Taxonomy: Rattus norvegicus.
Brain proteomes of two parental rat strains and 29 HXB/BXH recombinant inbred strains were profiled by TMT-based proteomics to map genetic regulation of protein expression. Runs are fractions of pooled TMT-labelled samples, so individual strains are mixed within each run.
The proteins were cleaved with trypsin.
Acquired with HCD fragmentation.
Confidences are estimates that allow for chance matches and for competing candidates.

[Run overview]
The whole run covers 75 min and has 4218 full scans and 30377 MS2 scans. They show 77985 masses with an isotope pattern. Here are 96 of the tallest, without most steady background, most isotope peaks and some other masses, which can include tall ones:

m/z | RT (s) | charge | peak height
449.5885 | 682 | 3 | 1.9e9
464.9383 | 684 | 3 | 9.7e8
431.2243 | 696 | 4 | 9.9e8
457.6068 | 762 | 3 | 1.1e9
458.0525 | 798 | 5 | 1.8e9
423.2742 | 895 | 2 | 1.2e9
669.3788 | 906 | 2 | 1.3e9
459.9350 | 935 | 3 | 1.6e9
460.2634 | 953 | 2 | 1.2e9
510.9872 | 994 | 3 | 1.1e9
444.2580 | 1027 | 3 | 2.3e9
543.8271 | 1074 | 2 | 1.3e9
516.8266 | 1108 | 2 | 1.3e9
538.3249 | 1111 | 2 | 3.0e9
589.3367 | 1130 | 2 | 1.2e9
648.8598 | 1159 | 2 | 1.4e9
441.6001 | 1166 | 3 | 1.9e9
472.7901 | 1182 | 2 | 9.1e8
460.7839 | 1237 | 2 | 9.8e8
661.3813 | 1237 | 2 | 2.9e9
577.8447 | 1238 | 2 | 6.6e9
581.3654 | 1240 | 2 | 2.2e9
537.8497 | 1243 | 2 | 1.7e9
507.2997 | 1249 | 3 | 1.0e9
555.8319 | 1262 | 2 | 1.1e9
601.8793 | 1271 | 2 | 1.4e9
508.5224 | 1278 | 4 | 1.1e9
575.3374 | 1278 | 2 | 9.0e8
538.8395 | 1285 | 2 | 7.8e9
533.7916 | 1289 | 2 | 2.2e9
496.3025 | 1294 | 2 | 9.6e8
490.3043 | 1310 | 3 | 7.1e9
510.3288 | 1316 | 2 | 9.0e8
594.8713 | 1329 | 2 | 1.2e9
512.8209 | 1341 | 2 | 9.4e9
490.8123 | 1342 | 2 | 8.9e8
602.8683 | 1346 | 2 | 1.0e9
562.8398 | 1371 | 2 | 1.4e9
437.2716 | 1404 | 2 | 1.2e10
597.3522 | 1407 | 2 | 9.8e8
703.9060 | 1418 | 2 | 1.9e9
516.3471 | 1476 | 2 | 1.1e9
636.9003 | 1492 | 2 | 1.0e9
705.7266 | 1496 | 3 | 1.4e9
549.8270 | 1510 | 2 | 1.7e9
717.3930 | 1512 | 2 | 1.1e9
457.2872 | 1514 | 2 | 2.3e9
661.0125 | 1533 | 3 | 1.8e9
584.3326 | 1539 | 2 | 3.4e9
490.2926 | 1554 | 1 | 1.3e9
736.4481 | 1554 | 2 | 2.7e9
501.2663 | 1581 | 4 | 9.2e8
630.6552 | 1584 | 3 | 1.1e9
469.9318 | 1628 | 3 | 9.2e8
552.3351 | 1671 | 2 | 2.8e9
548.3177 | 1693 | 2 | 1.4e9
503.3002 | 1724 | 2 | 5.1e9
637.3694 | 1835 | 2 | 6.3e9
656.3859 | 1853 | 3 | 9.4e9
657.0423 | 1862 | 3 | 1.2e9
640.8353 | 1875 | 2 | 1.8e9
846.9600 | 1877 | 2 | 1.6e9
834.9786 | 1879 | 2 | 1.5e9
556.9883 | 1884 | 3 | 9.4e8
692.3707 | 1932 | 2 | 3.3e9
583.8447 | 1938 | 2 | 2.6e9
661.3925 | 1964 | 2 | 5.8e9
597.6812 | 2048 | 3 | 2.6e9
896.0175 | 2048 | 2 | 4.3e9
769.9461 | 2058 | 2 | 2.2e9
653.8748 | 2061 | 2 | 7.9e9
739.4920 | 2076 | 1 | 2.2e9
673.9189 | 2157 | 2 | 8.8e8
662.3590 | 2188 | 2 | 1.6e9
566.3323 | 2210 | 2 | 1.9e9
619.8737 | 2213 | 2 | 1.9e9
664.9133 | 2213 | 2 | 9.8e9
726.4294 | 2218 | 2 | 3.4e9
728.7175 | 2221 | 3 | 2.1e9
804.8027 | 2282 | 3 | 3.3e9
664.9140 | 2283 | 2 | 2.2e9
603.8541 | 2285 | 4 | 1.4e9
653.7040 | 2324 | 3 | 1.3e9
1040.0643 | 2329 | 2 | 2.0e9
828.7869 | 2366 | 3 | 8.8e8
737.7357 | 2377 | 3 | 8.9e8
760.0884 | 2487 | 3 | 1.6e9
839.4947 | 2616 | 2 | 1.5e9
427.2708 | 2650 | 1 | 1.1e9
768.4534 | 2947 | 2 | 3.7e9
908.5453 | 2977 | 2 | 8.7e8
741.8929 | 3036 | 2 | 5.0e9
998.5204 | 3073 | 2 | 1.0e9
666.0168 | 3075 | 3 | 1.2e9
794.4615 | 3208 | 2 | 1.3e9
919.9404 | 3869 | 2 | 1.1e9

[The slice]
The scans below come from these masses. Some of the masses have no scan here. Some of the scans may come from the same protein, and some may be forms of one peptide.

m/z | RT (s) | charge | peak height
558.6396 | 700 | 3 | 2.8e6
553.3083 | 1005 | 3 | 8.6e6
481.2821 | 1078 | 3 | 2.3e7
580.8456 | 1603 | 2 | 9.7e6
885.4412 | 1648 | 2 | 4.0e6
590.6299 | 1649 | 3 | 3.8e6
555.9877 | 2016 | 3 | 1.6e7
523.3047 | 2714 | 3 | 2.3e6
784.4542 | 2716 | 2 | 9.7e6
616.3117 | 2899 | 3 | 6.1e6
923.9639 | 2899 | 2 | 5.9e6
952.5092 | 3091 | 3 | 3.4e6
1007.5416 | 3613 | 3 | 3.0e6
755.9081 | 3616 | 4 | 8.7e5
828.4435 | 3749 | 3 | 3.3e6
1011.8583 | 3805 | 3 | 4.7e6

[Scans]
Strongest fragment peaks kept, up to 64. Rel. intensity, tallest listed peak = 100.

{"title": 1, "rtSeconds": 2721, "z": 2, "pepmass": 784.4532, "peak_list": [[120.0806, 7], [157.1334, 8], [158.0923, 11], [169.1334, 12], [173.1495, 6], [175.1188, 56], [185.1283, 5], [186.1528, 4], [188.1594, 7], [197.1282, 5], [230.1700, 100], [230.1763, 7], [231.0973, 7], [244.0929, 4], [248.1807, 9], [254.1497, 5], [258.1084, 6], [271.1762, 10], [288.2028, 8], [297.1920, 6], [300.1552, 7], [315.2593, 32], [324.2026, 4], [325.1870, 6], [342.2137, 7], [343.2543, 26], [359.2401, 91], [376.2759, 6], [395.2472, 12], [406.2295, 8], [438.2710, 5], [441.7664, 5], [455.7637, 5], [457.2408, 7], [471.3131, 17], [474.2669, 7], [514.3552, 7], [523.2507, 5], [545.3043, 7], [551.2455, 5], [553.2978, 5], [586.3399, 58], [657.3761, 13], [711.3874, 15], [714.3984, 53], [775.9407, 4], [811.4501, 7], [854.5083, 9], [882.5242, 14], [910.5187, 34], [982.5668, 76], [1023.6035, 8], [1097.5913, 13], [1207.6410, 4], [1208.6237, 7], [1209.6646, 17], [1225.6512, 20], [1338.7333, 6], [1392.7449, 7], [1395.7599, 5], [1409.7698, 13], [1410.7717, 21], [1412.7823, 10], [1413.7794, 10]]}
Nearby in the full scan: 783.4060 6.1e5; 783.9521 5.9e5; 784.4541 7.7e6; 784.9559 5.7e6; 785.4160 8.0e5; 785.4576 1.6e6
Top hit: [TMT6plex]-IQDAGPVLADALR
How sure: very strong
Labelled peaks:
ion	m/z
tag ion	230.1700
y3	359.2401
y10	982.5668
b3	586.3399
y1	175.1188
b5	714.3984
b7	910.5187
a1	315.2593
b1	343.2543
y12	1225.6512
b10	1209.6646
b2	471.3131
a7	882.5242
y11	1097.5913
b4	657.3761
int(PV-CO)	169.1334
y1-NH3	158.0923
y2-NH3	271.1762
y8	854.5083
int(LA-CO)	157.1334
y2	288.2028
b8	1023.6035
y12-NH3	1208.6237
y4	474.2669
b6	811.4501
y4-NH3	457.2408
y5	545.3043
int(LAD)	300.1552
y3-NH3	342.2137
int(AGPV)	325.1870
int(ADA)	258.1084
int(GPV)	254.1497
int(PV)	197.1282
int(LA)	185.1283
p-NH3 2+	775.9407
int(QD)	244.0929
y12-H2O	1207.6410

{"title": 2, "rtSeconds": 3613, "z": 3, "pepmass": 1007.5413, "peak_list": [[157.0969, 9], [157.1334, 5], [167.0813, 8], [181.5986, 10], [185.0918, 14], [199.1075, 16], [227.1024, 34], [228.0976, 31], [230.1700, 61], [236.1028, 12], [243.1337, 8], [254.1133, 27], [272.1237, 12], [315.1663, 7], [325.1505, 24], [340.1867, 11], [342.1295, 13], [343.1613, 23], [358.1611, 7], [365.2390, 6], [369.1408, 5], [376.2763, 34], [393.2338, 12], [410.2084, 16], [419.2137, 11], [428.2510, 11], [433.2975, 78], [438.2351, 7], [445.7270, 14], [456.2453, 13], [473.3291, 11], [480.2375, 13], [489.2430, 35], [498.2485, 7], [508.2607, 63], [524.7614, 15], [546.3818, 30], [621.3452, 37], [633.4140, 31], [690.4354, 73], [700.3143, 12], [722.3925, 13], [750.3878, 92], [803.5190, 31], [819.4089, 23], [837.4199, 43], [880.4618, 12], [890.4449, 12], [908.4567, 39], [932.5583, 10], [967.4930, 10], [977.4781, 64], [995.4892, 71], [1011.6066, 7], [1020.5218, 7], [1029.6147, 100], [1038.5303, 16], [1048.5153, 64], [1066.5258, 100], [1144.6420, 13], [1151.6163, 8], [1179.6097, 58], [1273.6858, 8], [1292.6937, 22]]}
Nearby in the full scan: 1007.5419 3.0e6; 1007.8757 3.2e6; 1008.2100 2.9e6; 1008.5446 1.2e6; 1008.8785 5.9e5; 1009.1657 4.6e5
Top hit: [TMT6plex]-YDLESASAILPSSALEDPELGSLGK[TMT6plex]
How sure: very strong
Labelled peaks:
ion	m/z
b8	1066.5258
y8	1029.6147
b4	750.3878
y2	433.2975
y5	690.4354
b7	995.4892
b8-H2O	1048.5153
b7-H2O	977.4781
b2	508.2607
tag ion	230.1700
b9	1179.6097
b5	837.4199
b6	908.4567
b3	621.3452
int(PE)	227.1024
y1	376.2763
y6	803.5190
y4	633.4140
y3	546.3818
int(PSS-H2O)	254.1133
b5-H2O	819.4089
int(PSSA)	343.1613
b10	1292.6937
a8	1038.5303
int(PE-CO)	199.1075
int(PS)	185.0918
int(EDP)	342.1295
a4	722.3925
y9	1144.6420
int(PSSAL)	456.2453
b6-H2O	890.4449
int(PSS)	272.1237
a6	880.4618
b1	393.2338
int(PEL)	340.1867
a7	967.4930
y7	932.5583
int(PS-CO)	157.0969
y10	1273.6858
int(LE)	243.1337
a9	1151.6163
int(PS-H2O)	167.0813
int(GSLG)	315.1663
y8-H2O	1011.6066
int(DLE)	358.1611
a1	365.2390

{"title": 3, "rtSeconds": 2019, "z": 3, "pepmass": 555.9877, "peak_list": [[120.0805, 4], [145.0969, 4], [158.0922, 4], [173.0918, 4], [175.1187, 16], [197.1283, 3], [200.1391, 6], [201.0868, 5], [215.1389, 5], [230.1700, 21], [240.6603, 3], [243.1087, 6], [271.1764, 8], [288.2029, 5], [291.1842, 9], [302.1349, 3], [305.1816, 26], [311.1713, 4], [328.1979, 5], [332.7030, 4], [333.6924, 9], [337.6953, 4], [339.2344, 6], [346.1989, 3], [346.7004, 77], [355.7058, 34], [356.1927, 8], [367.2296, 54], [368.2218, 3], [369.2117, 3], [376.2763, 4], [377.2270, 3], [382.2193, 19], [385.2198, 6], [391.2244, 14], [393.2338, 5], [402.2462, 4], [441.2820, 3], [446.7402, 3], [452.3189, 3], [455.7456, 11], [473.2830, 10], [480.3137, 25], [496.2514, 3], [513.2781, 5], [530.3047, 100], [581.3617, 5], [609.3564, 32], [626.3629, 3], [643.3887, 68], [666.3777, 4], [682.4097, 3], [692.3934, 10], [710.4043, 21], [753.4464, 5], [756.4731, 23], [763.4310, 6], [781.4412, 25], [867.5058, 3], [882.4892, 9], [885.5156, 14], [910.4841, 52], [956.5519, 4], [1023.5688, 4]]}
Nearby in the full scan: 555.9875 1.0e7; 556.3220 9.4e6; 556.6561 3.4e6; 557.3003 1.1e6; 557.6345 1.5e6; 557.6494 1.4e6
Top hit: [TMT6plex]-HLETAEILGANIR
How sure: very strong
Labelled peaks:
ion	m/z
y5	530.3047
b4-H2O 2+	346.7004
y6	643.3887
b1	367.2296
b6	910.4841
b4 2+	355.7058
b3	609.3564
b3 2+	305.1816
b5	781.4412
b2	480.3137
y7	756.4731
tag ion	230.1700
b4	710.4043
b5-H2O 2+	382.2193
y1	175.1187
b5 2+	391.2244
y8	885.5156
b6 2+	455.7456
y4	473.2830
b4-H2O	692.3934
a6	882.4892
y2-NH3	271.1764
int(LGAN)	356.1927
a1	339.2344
b5-H2O	763.4310
y3-NH3	385.2198
int(GAN)	243.1087
a3	581.3617
y5-NH3	513.2781
a5	753.4464
int(AE)	201.0868
y2	288.2029
b7	1023.5688
int(TA)	173.0918
y1-NH3	158.0922
int(TA-CO)	145.0969
y9	956.5519
y3	402.2462
b2 2+	240.6603
y8-H2O	867.5058
b6-H2O 2+	446.7402
a4	682.4097
y6-NH3	626.3629
a2	452.3189
int(ETA)	302.1349

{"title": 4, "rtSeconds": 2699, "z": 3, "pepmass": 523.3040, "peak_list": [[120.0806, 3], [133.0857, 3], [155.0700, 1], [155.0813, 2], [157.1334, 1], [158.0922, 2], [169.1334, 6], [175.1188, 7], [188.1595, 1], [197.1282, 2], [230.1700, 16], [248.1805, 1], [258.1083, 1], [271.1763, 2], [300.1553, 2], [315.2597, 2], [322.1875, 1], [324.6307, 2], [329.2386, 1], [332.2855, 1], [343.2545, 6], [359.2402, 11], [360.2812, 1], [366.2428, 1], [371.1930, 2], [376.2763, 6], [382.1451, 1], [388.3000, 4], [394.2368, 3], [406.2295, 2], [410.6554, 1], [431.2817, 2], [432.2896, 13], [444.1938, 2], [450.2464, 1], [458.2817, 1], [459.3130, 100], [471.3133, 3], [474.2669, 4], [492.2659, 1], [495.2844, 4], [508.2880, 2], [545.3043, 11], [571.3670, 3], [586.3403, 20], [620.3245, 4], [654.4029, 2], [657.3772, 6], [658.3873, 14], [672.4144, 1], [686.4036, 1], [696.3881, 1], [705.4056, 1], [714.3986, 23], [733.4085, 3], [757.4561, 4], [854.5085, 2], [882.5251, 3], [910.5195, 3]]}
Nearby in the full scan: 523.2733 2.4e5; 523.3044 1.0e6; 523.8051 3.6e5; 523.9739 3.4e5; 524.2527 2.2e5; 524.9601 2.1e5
The same neutral mass as scan 1, in a different charge state and at about the same time. Recurring here: scan 1's b4, b5, b7, y1, y3, y4, y5 and y8.
Top hit: [TMT6plex]-IQDAGPVLADALR
How sure: very strong
Labelled peaks:
ion	m/z
b5	714.3986
b3	586.3403
tag ion	230.1700
y6	658.3873
y5	545.3043
y3	359.2402
y1	175.1188
b4	657.3772
b1	343.2545
y4	474.2669
y7	757.4561
b2	471.3133
b7	910.5195
a7	882.5251
a1	315.2597
y2-NH3	271.1763
y8	854.5085
y1-NH3	158.0922
int(LADA)	371.1930
int(LAD)	300.1553
int(ADA)	258.1083
b5-H2O	696.3881
a5	686.4036

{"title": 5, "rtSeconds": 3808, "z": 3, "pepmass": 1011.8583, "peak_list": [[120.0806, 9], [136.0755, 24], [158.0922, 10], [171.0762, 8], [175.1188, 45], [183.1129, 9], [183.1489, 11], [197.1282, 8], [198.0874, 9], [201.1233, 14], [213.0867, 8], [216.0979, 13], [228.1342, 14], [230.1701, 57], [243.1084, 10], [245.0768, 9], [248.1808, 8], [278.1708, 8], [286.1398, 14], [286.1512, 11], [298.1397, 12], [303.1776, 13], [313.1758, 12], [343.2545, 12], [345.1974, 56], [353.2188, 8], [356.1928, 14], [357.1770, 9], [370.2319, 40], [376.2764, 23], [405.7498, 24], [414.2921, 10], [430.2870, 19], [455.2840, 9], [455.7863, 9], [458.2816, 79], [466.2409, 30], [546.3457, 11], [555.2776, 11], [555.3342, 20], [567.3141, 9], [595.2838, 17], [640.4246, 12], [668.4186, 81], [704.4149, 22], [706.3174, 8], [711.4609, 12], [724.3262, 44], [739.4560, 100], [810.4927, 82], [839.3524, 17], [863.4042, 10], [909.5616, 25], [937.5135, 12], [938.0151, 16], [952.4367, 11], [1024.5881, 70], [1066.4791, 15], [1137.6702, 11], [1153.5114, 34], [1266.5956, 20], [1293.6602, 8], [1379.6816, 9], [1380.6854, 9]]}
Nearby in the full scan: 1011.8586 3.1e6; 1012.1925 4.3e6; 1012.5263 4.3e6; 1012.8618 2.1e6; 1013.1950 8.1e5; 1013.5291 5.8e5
Top hit: [TMT6plex]-DLPLAAVDLSTGGSQLLSNLDEEYQR
How sure: very strong
Labelled peaks:
ion	m/z
b5	739.4560
b6	810.4927
b4	668.4186
b2	458.2816
b8	1024.5881
tag ion	230.1701
b1	345.1974
y1	175.1188
y5	724.3262
y9	1153.5114
y3	466.2409
b7	909.5616
imm(Y)	136.0755
y10	1266.5956
b3	555.3342
a2	430.2870
y4	595.2838
y6	839.3524
y8	1066.4791
int(NL)	228.1342
int(AVD)	286.1398
int(LS)	201.1233
y2	303.1776
int(SQ)	216.0979
a5	711.4609
a4	640.4246
y2-NH3	286.1512
y7	952.4367
b9	1137.6702
y1-NH3	158.0922
y11 iso1	1380.6854
y11	1379.6816
int(LS-H2O)	183.1129
int(DE)	245.0768
int(SQ-H2O)	198.0874
int(AAVD)	357.1770
int(PLAAVD)	567.3141
y5-H2O	706.3174
int(PLAA)	353.2188

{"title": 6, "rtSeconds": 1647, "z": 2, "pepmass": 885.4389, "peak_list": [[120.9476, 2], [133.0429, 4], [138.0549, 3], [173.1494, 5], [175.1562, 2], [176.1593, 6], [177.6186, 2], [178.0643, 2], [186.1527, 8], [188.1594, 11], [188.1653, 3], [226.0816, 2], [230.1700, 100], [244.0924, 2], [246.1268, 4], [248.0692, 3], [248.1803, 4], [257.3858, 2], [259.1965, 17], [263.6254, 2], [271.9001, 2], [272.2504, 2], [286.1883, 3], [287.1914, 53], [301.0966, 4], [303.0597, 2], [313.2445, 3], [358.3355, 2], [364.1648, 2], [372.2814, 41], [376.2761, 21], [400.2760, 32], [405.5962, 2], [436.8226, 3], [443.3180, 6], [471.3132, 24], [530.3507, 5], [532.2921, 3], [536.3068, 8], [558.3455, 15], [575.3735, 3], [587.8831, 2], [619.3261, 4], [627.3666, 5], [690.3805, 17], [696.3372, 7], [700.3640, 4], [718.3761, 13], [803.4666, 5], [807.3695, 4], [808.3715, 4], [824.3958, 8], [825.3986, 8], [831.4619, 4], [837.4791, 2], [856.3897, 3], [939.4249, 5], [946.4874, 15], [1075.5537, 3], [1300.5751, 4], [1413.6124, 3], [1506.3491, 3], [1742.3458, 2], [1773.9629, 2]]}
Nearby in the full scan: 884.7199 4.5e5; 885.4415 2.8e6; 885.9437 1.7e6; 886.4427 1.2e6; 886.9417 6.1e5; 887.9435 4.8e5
Top hit: [TMT6plex]-GIASC[Carbamidomethyl]IDQC[Carbamidomethyl]C[Carbamidomethyl]K[TMT6plex]
How sure: very strong
Labelled peaks:
ion	m/z
tag ion	230.1700
b1	287.1914
a2	372.2814
b2	400.2760
b3	471.3132
y1	376.2761
a5	690.3805
a1	259.1965
b4	558.3455
b7	946.4874
b5	718.3761
y2	536.3068
y4 iso1	825.3986
y4	824.3958
y3	696.3372
a3	443.3180
y5	939.4249
a4	530.3507
a6	803.4666
b5-H2O	700.3640
imm(C(cam))	133.0429
y4-NH3	807.3695
b6	831.4619
int(SC[Carbamidomethyl])	248.0692
int(DQ)	244.0924

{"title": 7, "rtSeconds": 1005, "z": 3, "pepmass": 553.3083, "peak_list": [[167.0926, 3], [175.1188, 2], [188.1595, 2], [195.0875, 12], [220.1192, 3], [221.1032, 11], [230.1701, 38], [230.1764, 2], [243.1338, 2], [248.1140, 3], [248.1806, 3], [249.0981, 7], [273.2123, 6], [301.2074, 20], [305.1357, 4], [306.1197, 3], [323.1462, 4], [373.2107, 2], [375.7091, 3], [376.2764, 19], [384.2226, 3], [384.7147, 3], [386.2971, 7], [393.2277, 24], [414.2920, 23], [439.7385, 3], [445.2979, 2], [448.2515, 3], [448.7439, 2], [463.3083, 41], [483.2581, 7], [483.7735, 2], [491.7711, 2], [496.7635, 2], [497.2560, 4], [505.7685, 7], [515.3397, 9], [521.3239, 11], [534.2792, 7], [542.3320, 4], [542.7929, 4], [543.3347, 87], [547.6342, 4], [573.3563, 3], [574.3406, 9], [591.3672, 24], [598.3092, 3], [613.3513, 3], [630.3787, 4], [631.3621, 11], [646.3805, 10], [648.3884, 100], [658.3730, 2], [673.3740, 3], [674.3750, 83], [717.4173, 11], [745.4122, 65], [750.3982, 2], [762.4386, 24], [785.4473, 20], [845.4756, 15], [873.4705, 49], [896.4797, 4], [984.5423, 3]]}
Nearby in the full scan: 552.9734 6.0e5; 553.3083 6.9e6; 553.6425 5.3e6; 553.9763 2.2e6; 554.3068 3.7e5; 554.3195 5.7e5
Top hit: [TMT6plex]-AIEMAQHGQSK[TMT6plex]
How sure: very strong
Labelled peaks:
ion	m/z
y4	648.3884
b3	543.3347
b4	674.3750
b5	745.4122
b6	873.4705
y2	463.3083
tag ion	230.1701
y3	591.3672
y5 2+	393.2277
b2	414.2920
b1	301.2074
y5	785.4473
y1	376.2764
a6	845.4756
int(HG)	195.0875
a5	717.4173
y4-NH3	631.3621
a4	646.3805
y3-NH3	574.3406
a3	515.3397
b8 2+	534.2792
b7 2+	505.7685
a2	386.2971
a1	273.2123
p-NH3 3+	547.6342
int(QHG)	323.1462
b7-NH3 2+	497.2560
y6-NH3	896.4797
y4-H2O	630.3787
int(HG-CO)	167.0926
y3-H2O	573.3563
y6-H2O 2+	448.2515
y5-NH3 2+	384.7147
y5-H2O 2+	384.2226
b9 2+	598.3092
y7	984.5423
y7-H2O 2+	483.7735
y2-H2O	445.2979
y6-NH3 2+	448.7439
int(IE)	243.1338
b7-H2O 2+	496.7635

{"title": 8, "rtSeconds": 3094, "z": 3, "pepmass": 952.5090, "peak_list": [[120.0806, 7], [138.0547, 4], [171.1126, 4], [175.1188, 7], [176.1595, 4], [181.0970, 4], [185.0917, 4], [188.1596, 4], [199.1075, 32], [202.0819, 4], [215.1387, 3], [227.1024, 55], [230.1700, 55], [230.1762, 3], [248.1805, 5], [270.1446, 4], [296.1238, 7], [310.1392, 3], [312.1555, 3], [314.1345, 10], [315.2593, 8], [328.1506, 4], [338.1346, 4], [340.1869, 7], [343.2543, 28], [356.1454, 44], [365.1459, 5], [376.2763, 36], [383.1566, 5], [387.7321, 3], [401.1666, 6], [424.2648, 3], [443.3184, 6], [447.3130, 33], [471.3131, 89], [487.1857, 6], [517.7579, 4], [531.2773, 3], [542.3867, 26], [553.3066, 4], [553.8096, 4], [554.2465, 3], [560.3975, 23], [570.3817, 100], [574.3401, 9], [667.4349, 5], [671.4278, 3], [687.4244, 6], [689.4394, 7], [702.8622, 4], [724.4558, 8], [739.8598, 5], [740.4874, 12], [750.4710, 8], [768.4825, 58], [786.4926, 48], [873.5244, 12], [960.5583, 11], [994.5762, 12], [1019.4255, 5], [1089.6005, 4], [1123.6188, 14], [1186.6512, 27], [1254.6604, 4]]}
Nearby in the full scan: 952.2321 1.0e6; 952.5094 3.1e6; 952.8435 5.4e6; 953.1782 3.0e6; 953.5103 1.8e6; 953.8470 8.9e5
Top hit: [TMT6plex]-LQVPTPEEMSNLTPESSPELAK[TMT6plex]
How sure: very strong
Labelled peaks:
ion	m/z
b3	570.3817
b2	471.3131
b5	768.4825
int(PE)	227.1024
tag ion	230.1700
y5	786.4926
int(PEE)	356.1454
y1	376.2763
y2	447.3130
int(PT)	199.1075
b1	343.2543
y9	1186.6512
a3	542.3867
y3	560.3975
b8	1123.6188
a5	740.4874
b7	994.5762
y6	873.5244
y7	960.5583
int(PES)	314.1345
a1	315.2593
b5-H2O	750.4710
y4	689.4394
int(PEL)	340.1869
int(PES-H2O)	296.1238
a2	443.3184
int(PESS)	401.1666
int(PEEM)	487.1857
b4	667.4349
int(PT-H2O)	181.0970
int(SN)	202.0819
int(TPE)	328.1506
int(PT-CO)	171.1126
int(PEE-H2O)	338.1346
int(SP)	185.0917
b9	1254.6604
y8	1089.6005
int(PTPEE)	554.2465
int(TPE-H2O)	310.1392
int(LT)	215.1387
y4-H2O	671.4278

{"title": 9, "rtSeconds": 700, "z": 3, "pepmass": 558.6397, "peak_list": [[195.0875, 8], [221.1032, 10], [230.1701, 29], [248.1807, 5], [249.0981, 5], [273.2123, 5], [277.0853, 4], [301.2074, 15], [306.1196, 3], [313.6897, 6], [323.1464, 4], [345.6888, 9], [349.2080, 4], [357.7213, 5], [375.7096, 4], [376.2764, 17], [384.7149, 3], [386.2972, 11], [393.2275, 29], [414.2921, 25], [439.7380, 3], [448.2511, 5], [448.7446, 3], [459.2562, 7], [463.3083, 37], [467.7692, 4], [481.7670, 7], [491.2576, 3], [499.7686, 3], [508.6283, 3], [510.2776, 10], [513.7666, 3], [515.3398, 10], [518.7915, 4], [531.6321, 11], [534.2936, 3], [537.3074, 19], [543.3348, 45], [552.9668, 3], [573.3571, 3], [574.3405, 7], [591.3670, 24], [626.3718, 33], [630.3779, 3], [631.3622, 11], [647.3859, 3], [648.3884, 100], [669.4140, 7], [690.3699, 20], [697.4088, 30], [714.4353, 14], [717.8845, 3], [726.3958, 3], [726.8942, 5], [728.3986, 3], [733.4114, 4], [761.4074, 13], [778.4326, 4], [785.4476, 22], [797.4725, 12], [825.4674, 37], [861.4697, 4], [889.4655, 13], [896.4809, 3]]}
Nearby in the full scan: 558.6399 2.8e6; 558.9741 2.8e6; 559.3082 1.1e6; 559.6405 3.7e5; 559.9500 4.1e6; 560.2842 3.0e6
Relative to scan 7, the neutral mass is about 15.99 Da heavier. Recurring here: scan 7's b2, b3, y1, y2, y3, y4, y5 and y5 2+. Moved by the same mass, divided by the ion's charge: that scan's b4 to 690.3699, b5 to 761.4074, b6 to 889.4655, b7 2+ to 513.7666.
Top hit: [TMT6plex]-AIEM[Oxidation]AQHGQSK[TMT6plex]
How sure: very strong
Labelled peaks:
ion	m/z
y4	648.3884
b3	543.3348
b6-CH4SO	825.4674
y2	463.3083
b4-CH4SO	626.3718
b5-CH4SO	697.4088
y5 2+	393.2275
tag ion	230.1701
b2	414.2921
y3	591.3670
y5	785.4476
b4	690.3699
p-CH4SO 3+	537.3074
y1	376.2764
b1	301.2074
b5	761.4074
b6	889.4655
a2	386.2972
y4-NH3	631.3622
a3	515.3398
int(HG)	195.0875
y3-NH3	574.3405
a1	273.2123
y6-H2O 2+	448.2511
a6	861.4697
int(QHG)	323.1464
a5	733.4114
int(EM[Oxidation])	277.0853
y3-H2O	573.3571
y5-NH3 2+	384.7149
y4-H2O	630.3779
b7 2+	513.7666
p-NH3 3+	552.9668
y6-NH3	896.4809
y6-NH3 2+	448.7446

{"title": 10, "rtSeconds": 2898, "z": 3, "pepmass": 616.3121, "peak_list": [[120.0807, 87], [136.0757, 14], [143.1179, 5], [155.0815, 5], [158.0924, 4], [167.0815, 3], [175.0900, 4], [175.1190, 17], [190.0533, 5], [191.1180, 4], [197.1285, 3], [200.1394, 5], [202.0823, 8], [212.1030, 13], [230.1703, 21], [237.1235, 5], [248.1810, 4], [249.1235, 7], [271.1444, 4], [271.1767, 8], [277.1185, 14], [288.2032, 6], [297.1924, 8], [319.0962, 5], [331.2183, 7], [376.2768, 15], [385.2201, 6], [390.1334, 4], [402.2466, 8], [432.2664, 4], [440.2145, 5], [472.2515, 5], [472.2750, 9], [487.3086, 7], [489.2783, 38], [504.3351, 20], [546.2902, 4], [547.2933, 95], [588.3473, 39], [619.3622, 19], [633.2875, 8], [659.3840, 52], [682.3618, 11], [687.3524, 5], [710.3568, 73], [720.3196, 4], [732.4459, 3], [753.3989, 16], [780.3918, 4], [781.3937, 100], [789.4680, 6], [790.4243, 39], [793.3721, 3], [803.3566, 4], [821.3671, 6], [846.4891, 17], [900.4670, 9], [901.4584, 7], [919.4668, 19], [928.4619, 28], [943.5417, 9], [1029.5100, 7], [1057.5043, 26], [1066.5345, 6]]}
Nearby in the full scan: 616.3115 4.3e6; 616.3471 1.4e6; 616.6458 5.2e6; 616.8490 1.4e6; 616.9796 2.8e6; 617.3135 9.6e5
Top hit: [TMT6plex]-TTDYAFEMAVSNIR
How sure: very strong
Labelled peaks:
ion	m/z
b5	781.3937
b3	547.2933
imm(F)	120.0807
b4	710.3568
y6	659.3840
y7	790.4243
y5	588.3473
y4	489.2783
b6	928.4619
b7	1057.5043
tag ion	230.1703
y8	919.4668
y1	175.1190
a5	753.3989
imm(Y)	136.0757
int(FE)	277.1185
a4	682.3618
a6	900.4670
y2-NH3	271.1767
int(SN)	202.0823
y3	402.2466
b1	331.2183
y8-H2O	901.4584
int(FE-CO)	249.1235
a7	1029.5100
y2	288.2032
y9	1066.5345
y3-NH3	385.2201
y4-NH3	472.2515
b2	432.2664
y1-NH3	158.0924

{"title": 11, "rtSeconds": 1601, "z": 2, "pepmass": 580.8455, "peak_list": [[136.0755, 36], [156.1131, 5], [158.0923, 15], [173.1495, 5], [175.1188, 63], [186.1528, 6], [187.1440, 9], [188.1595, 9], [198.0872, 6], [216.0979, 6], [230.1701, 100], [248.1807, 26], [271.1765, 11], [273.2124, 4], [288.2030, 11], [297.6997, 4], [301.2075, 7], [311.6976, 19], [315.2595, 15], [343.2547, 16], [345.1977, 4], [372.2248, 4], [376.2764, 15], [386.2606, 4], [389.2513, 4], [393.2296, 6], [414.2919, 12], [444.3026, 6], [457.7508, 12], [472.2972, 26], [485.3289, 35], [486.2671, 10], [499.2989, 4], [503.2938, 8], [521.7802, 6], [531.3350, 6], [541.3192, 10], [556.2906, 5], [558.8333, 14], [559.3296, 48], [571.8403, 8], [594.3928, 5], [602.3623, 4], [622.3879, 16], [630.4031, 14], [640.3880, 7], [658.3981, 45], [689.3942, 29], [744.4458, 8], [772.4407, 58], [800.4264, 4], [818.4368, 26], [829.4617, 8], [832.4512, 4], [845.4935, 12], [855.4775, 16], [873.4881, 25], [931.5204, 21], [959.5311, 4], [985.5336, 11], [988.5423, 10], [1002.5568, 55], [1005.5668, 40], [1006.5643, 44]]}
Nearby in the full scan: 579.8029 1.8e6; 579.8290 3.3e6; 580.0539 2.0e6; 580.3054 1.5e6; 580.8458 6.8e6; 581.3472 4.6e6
Top hit: [TMT6plex]-LESVNTLR
How sure: very strong
Labelled peaks:
ion	m/z
tag ion	230.1701
y1	175.1188
b5	772.4407
b3	559.3296
b4	658.3981
y6	689.3942
y7	818.4368
b2	472.2972
b6	873.4881
b1	343.2547
b6-H2O	855.4775
a1	315.2595
y1-NH3	158.0923
a4	630.4031
a6	845.4935
y2-NH3	271.1765
y2	288.2030
b3-H2O	541.3192
y4-NH3	486.2671
y4	503.2938
p-H2O 2+	571.8403
a5	744.4458
b4-H2O	640.3880
int(NT)	216.0979
a2	444.3026
a3	531.3350
int(NT-H2O)	198.0872
y6 2+	345.1977
y5	602.3623
y3	389.2513
y3-NH3	372.2248
y7-H2O	800.4264

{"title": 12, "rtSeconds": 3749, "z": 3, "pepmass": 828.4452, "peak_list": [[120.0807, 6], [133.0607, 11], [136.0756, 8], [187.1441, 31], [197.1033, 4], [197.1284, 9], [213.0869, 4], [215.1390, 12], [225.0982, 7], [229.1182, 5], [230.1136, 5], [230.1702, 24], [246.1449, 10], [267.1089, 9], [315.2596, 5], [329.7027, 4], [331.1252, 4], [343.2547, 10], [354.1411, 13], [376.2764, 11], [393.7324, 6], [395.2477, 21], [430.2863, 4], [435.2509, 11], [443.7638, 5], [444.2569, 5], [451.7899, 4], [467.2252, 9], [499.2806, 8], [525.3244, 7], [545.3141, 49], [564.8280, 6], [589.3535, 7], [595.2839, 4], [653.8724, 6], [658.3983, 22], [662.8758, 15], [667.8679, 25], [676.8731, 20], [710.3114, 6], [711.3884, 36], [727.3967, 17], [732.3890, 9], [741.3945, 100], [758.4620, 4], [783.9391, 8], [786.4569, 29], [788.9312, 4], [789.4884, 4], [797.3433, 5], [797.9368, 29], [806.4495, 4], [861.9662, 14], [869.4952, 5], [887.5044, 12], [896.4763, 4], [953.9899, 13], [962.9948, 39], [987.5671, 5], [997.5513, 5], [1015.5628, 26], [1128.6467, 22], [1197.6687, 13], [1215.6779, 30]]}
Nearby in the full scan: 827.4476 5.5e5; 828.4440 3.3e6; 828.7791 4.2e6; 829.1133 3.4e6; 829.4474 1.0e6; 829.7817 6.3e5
Top hit: [TMT6plex]-LSDLQTQLSHEIQSDVLTIN
How sure: very strong
Labelled peaks:
ion	m/z
b11 2+	741.3945
b3	545.3141
b15 2+	962.9948
int(LT-CO)	187.1441
b9	1215.6779
b5	786.4569
b12 2+	797.9368
b7	1015.5628
b10-H2O 2+	667.8679
tag ion	230.1702
b4	658.3983
b8	1128.6467
b10 2+	676.8731
b13 2+	861.9662
int(SHE)	354.1411
b9-H2O	1197.6687
b15-H2O 2+	953.9899
b6	887.5044
int(LT)	215.1390
y1	133.0607
b1	343.2547
y2	246.1449
int(HE)	267.1089
b11-H2O 2+	732.3890
int(LSHE)	467.2252
int(LT-H2O)	197.1284
int(SH)	225.0982
a1	315.2596
a7	987.5671
b6-H2O	869.4952
b7-H2O	997.5513
y2-NH3	229.1182
int(QT)	230.1136
int(QSD)	331.1252
int(SH-CO)	197.1033
a5	758.4620
b14-H2O 2+	896.4763
b12-H2O 2+	788.9312
b2	430.2863

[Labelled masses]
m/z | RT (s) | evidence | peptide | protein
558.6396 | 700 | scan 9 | [TMT6plex]-AIEM[Oxidation]AQHGQSK[TMT6plex] | Brsk2
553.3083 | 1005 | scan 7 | [TMT6plex]-AIEMAQHGQSK[TMT6plex] | Brsk2
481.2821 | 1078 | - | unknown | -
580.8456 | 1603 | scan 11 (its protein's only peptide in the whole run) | [TMT6plex]-LESVNTLR | Nub1 (rests on one peptide)
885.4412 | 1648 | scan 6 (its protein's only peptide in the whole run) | [TMT6plex]-GIASC[Carbamidomethyl]IDQC[Carbamidomethyl]C[Carbamidomethyl]K[TMT6plex] | Snx7 (rests on one peptide)
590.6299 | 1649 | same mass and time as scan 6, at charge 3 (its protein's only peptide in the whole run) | [TMT6plex]-GIASC[Carbamidomethyl]IDQC[Carbamidomethyl]C[Carbamidomethyl]K[TMT6plex] | Snx7 (rests on one peptide)
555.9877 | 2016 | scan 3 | [TMT6plex]-HLETAEILGANIR | Adhfe1
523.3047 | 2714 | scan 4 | [TMT6plex]-IQDAGPVLADALR | Adhfe1
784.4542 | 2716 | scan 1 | [TMT6plex]-IQDAGPVLADALR | Adhfe1
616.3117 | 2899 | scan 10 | [TMT6plex]-TTDYAFEMAVSNIR | Adhfe1
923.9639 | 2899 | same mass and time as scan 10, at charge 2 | [TMT6plex]-TTDYAFEMAVSNIR | Adhfe1
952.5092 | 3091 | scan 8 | [TMT6plex]-LQVPTPEEMSNLTPESSPELAK[TMT6plex] | Brsk2
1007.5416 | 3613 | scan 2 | [TMT6plex]-YDLESASAILPSSALEDPELGSLGK[TMT6plex] | Rab11fip5
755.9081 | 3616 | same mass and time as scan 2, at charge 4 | [TMT6plex]-YDLESASAILPSSALEDPELGSLGK[TMT6plex] | Rab11fip5
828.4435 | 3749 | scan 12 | [TMT6plex]-LSDLQTQLSHEIQSDVLTIN | Polr2c
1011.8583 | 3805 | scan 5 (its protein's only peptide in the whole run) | [TMT6plex]-DLPLAAVDLSTGGSQLLSNLDEEYQR | Tmem266 (rests on one peptide)

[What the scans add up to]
- Scans 1, 3, 4 and 10: 3 peptides of Hydroxyacid-oxoacid transhydrogenase, mitochondrial (Adhfe1, Q4QQW3). These scans cover residues 42-55, 380-392 and 396-408 of its 467 residues.
- Scans 7, 8 and 9: 2 peptides of BR serine/threonine kinase 2 (Brsk2, A0A8I5ZLC7). These scans cover residues 401-411 and 520-541 of its 741 residues.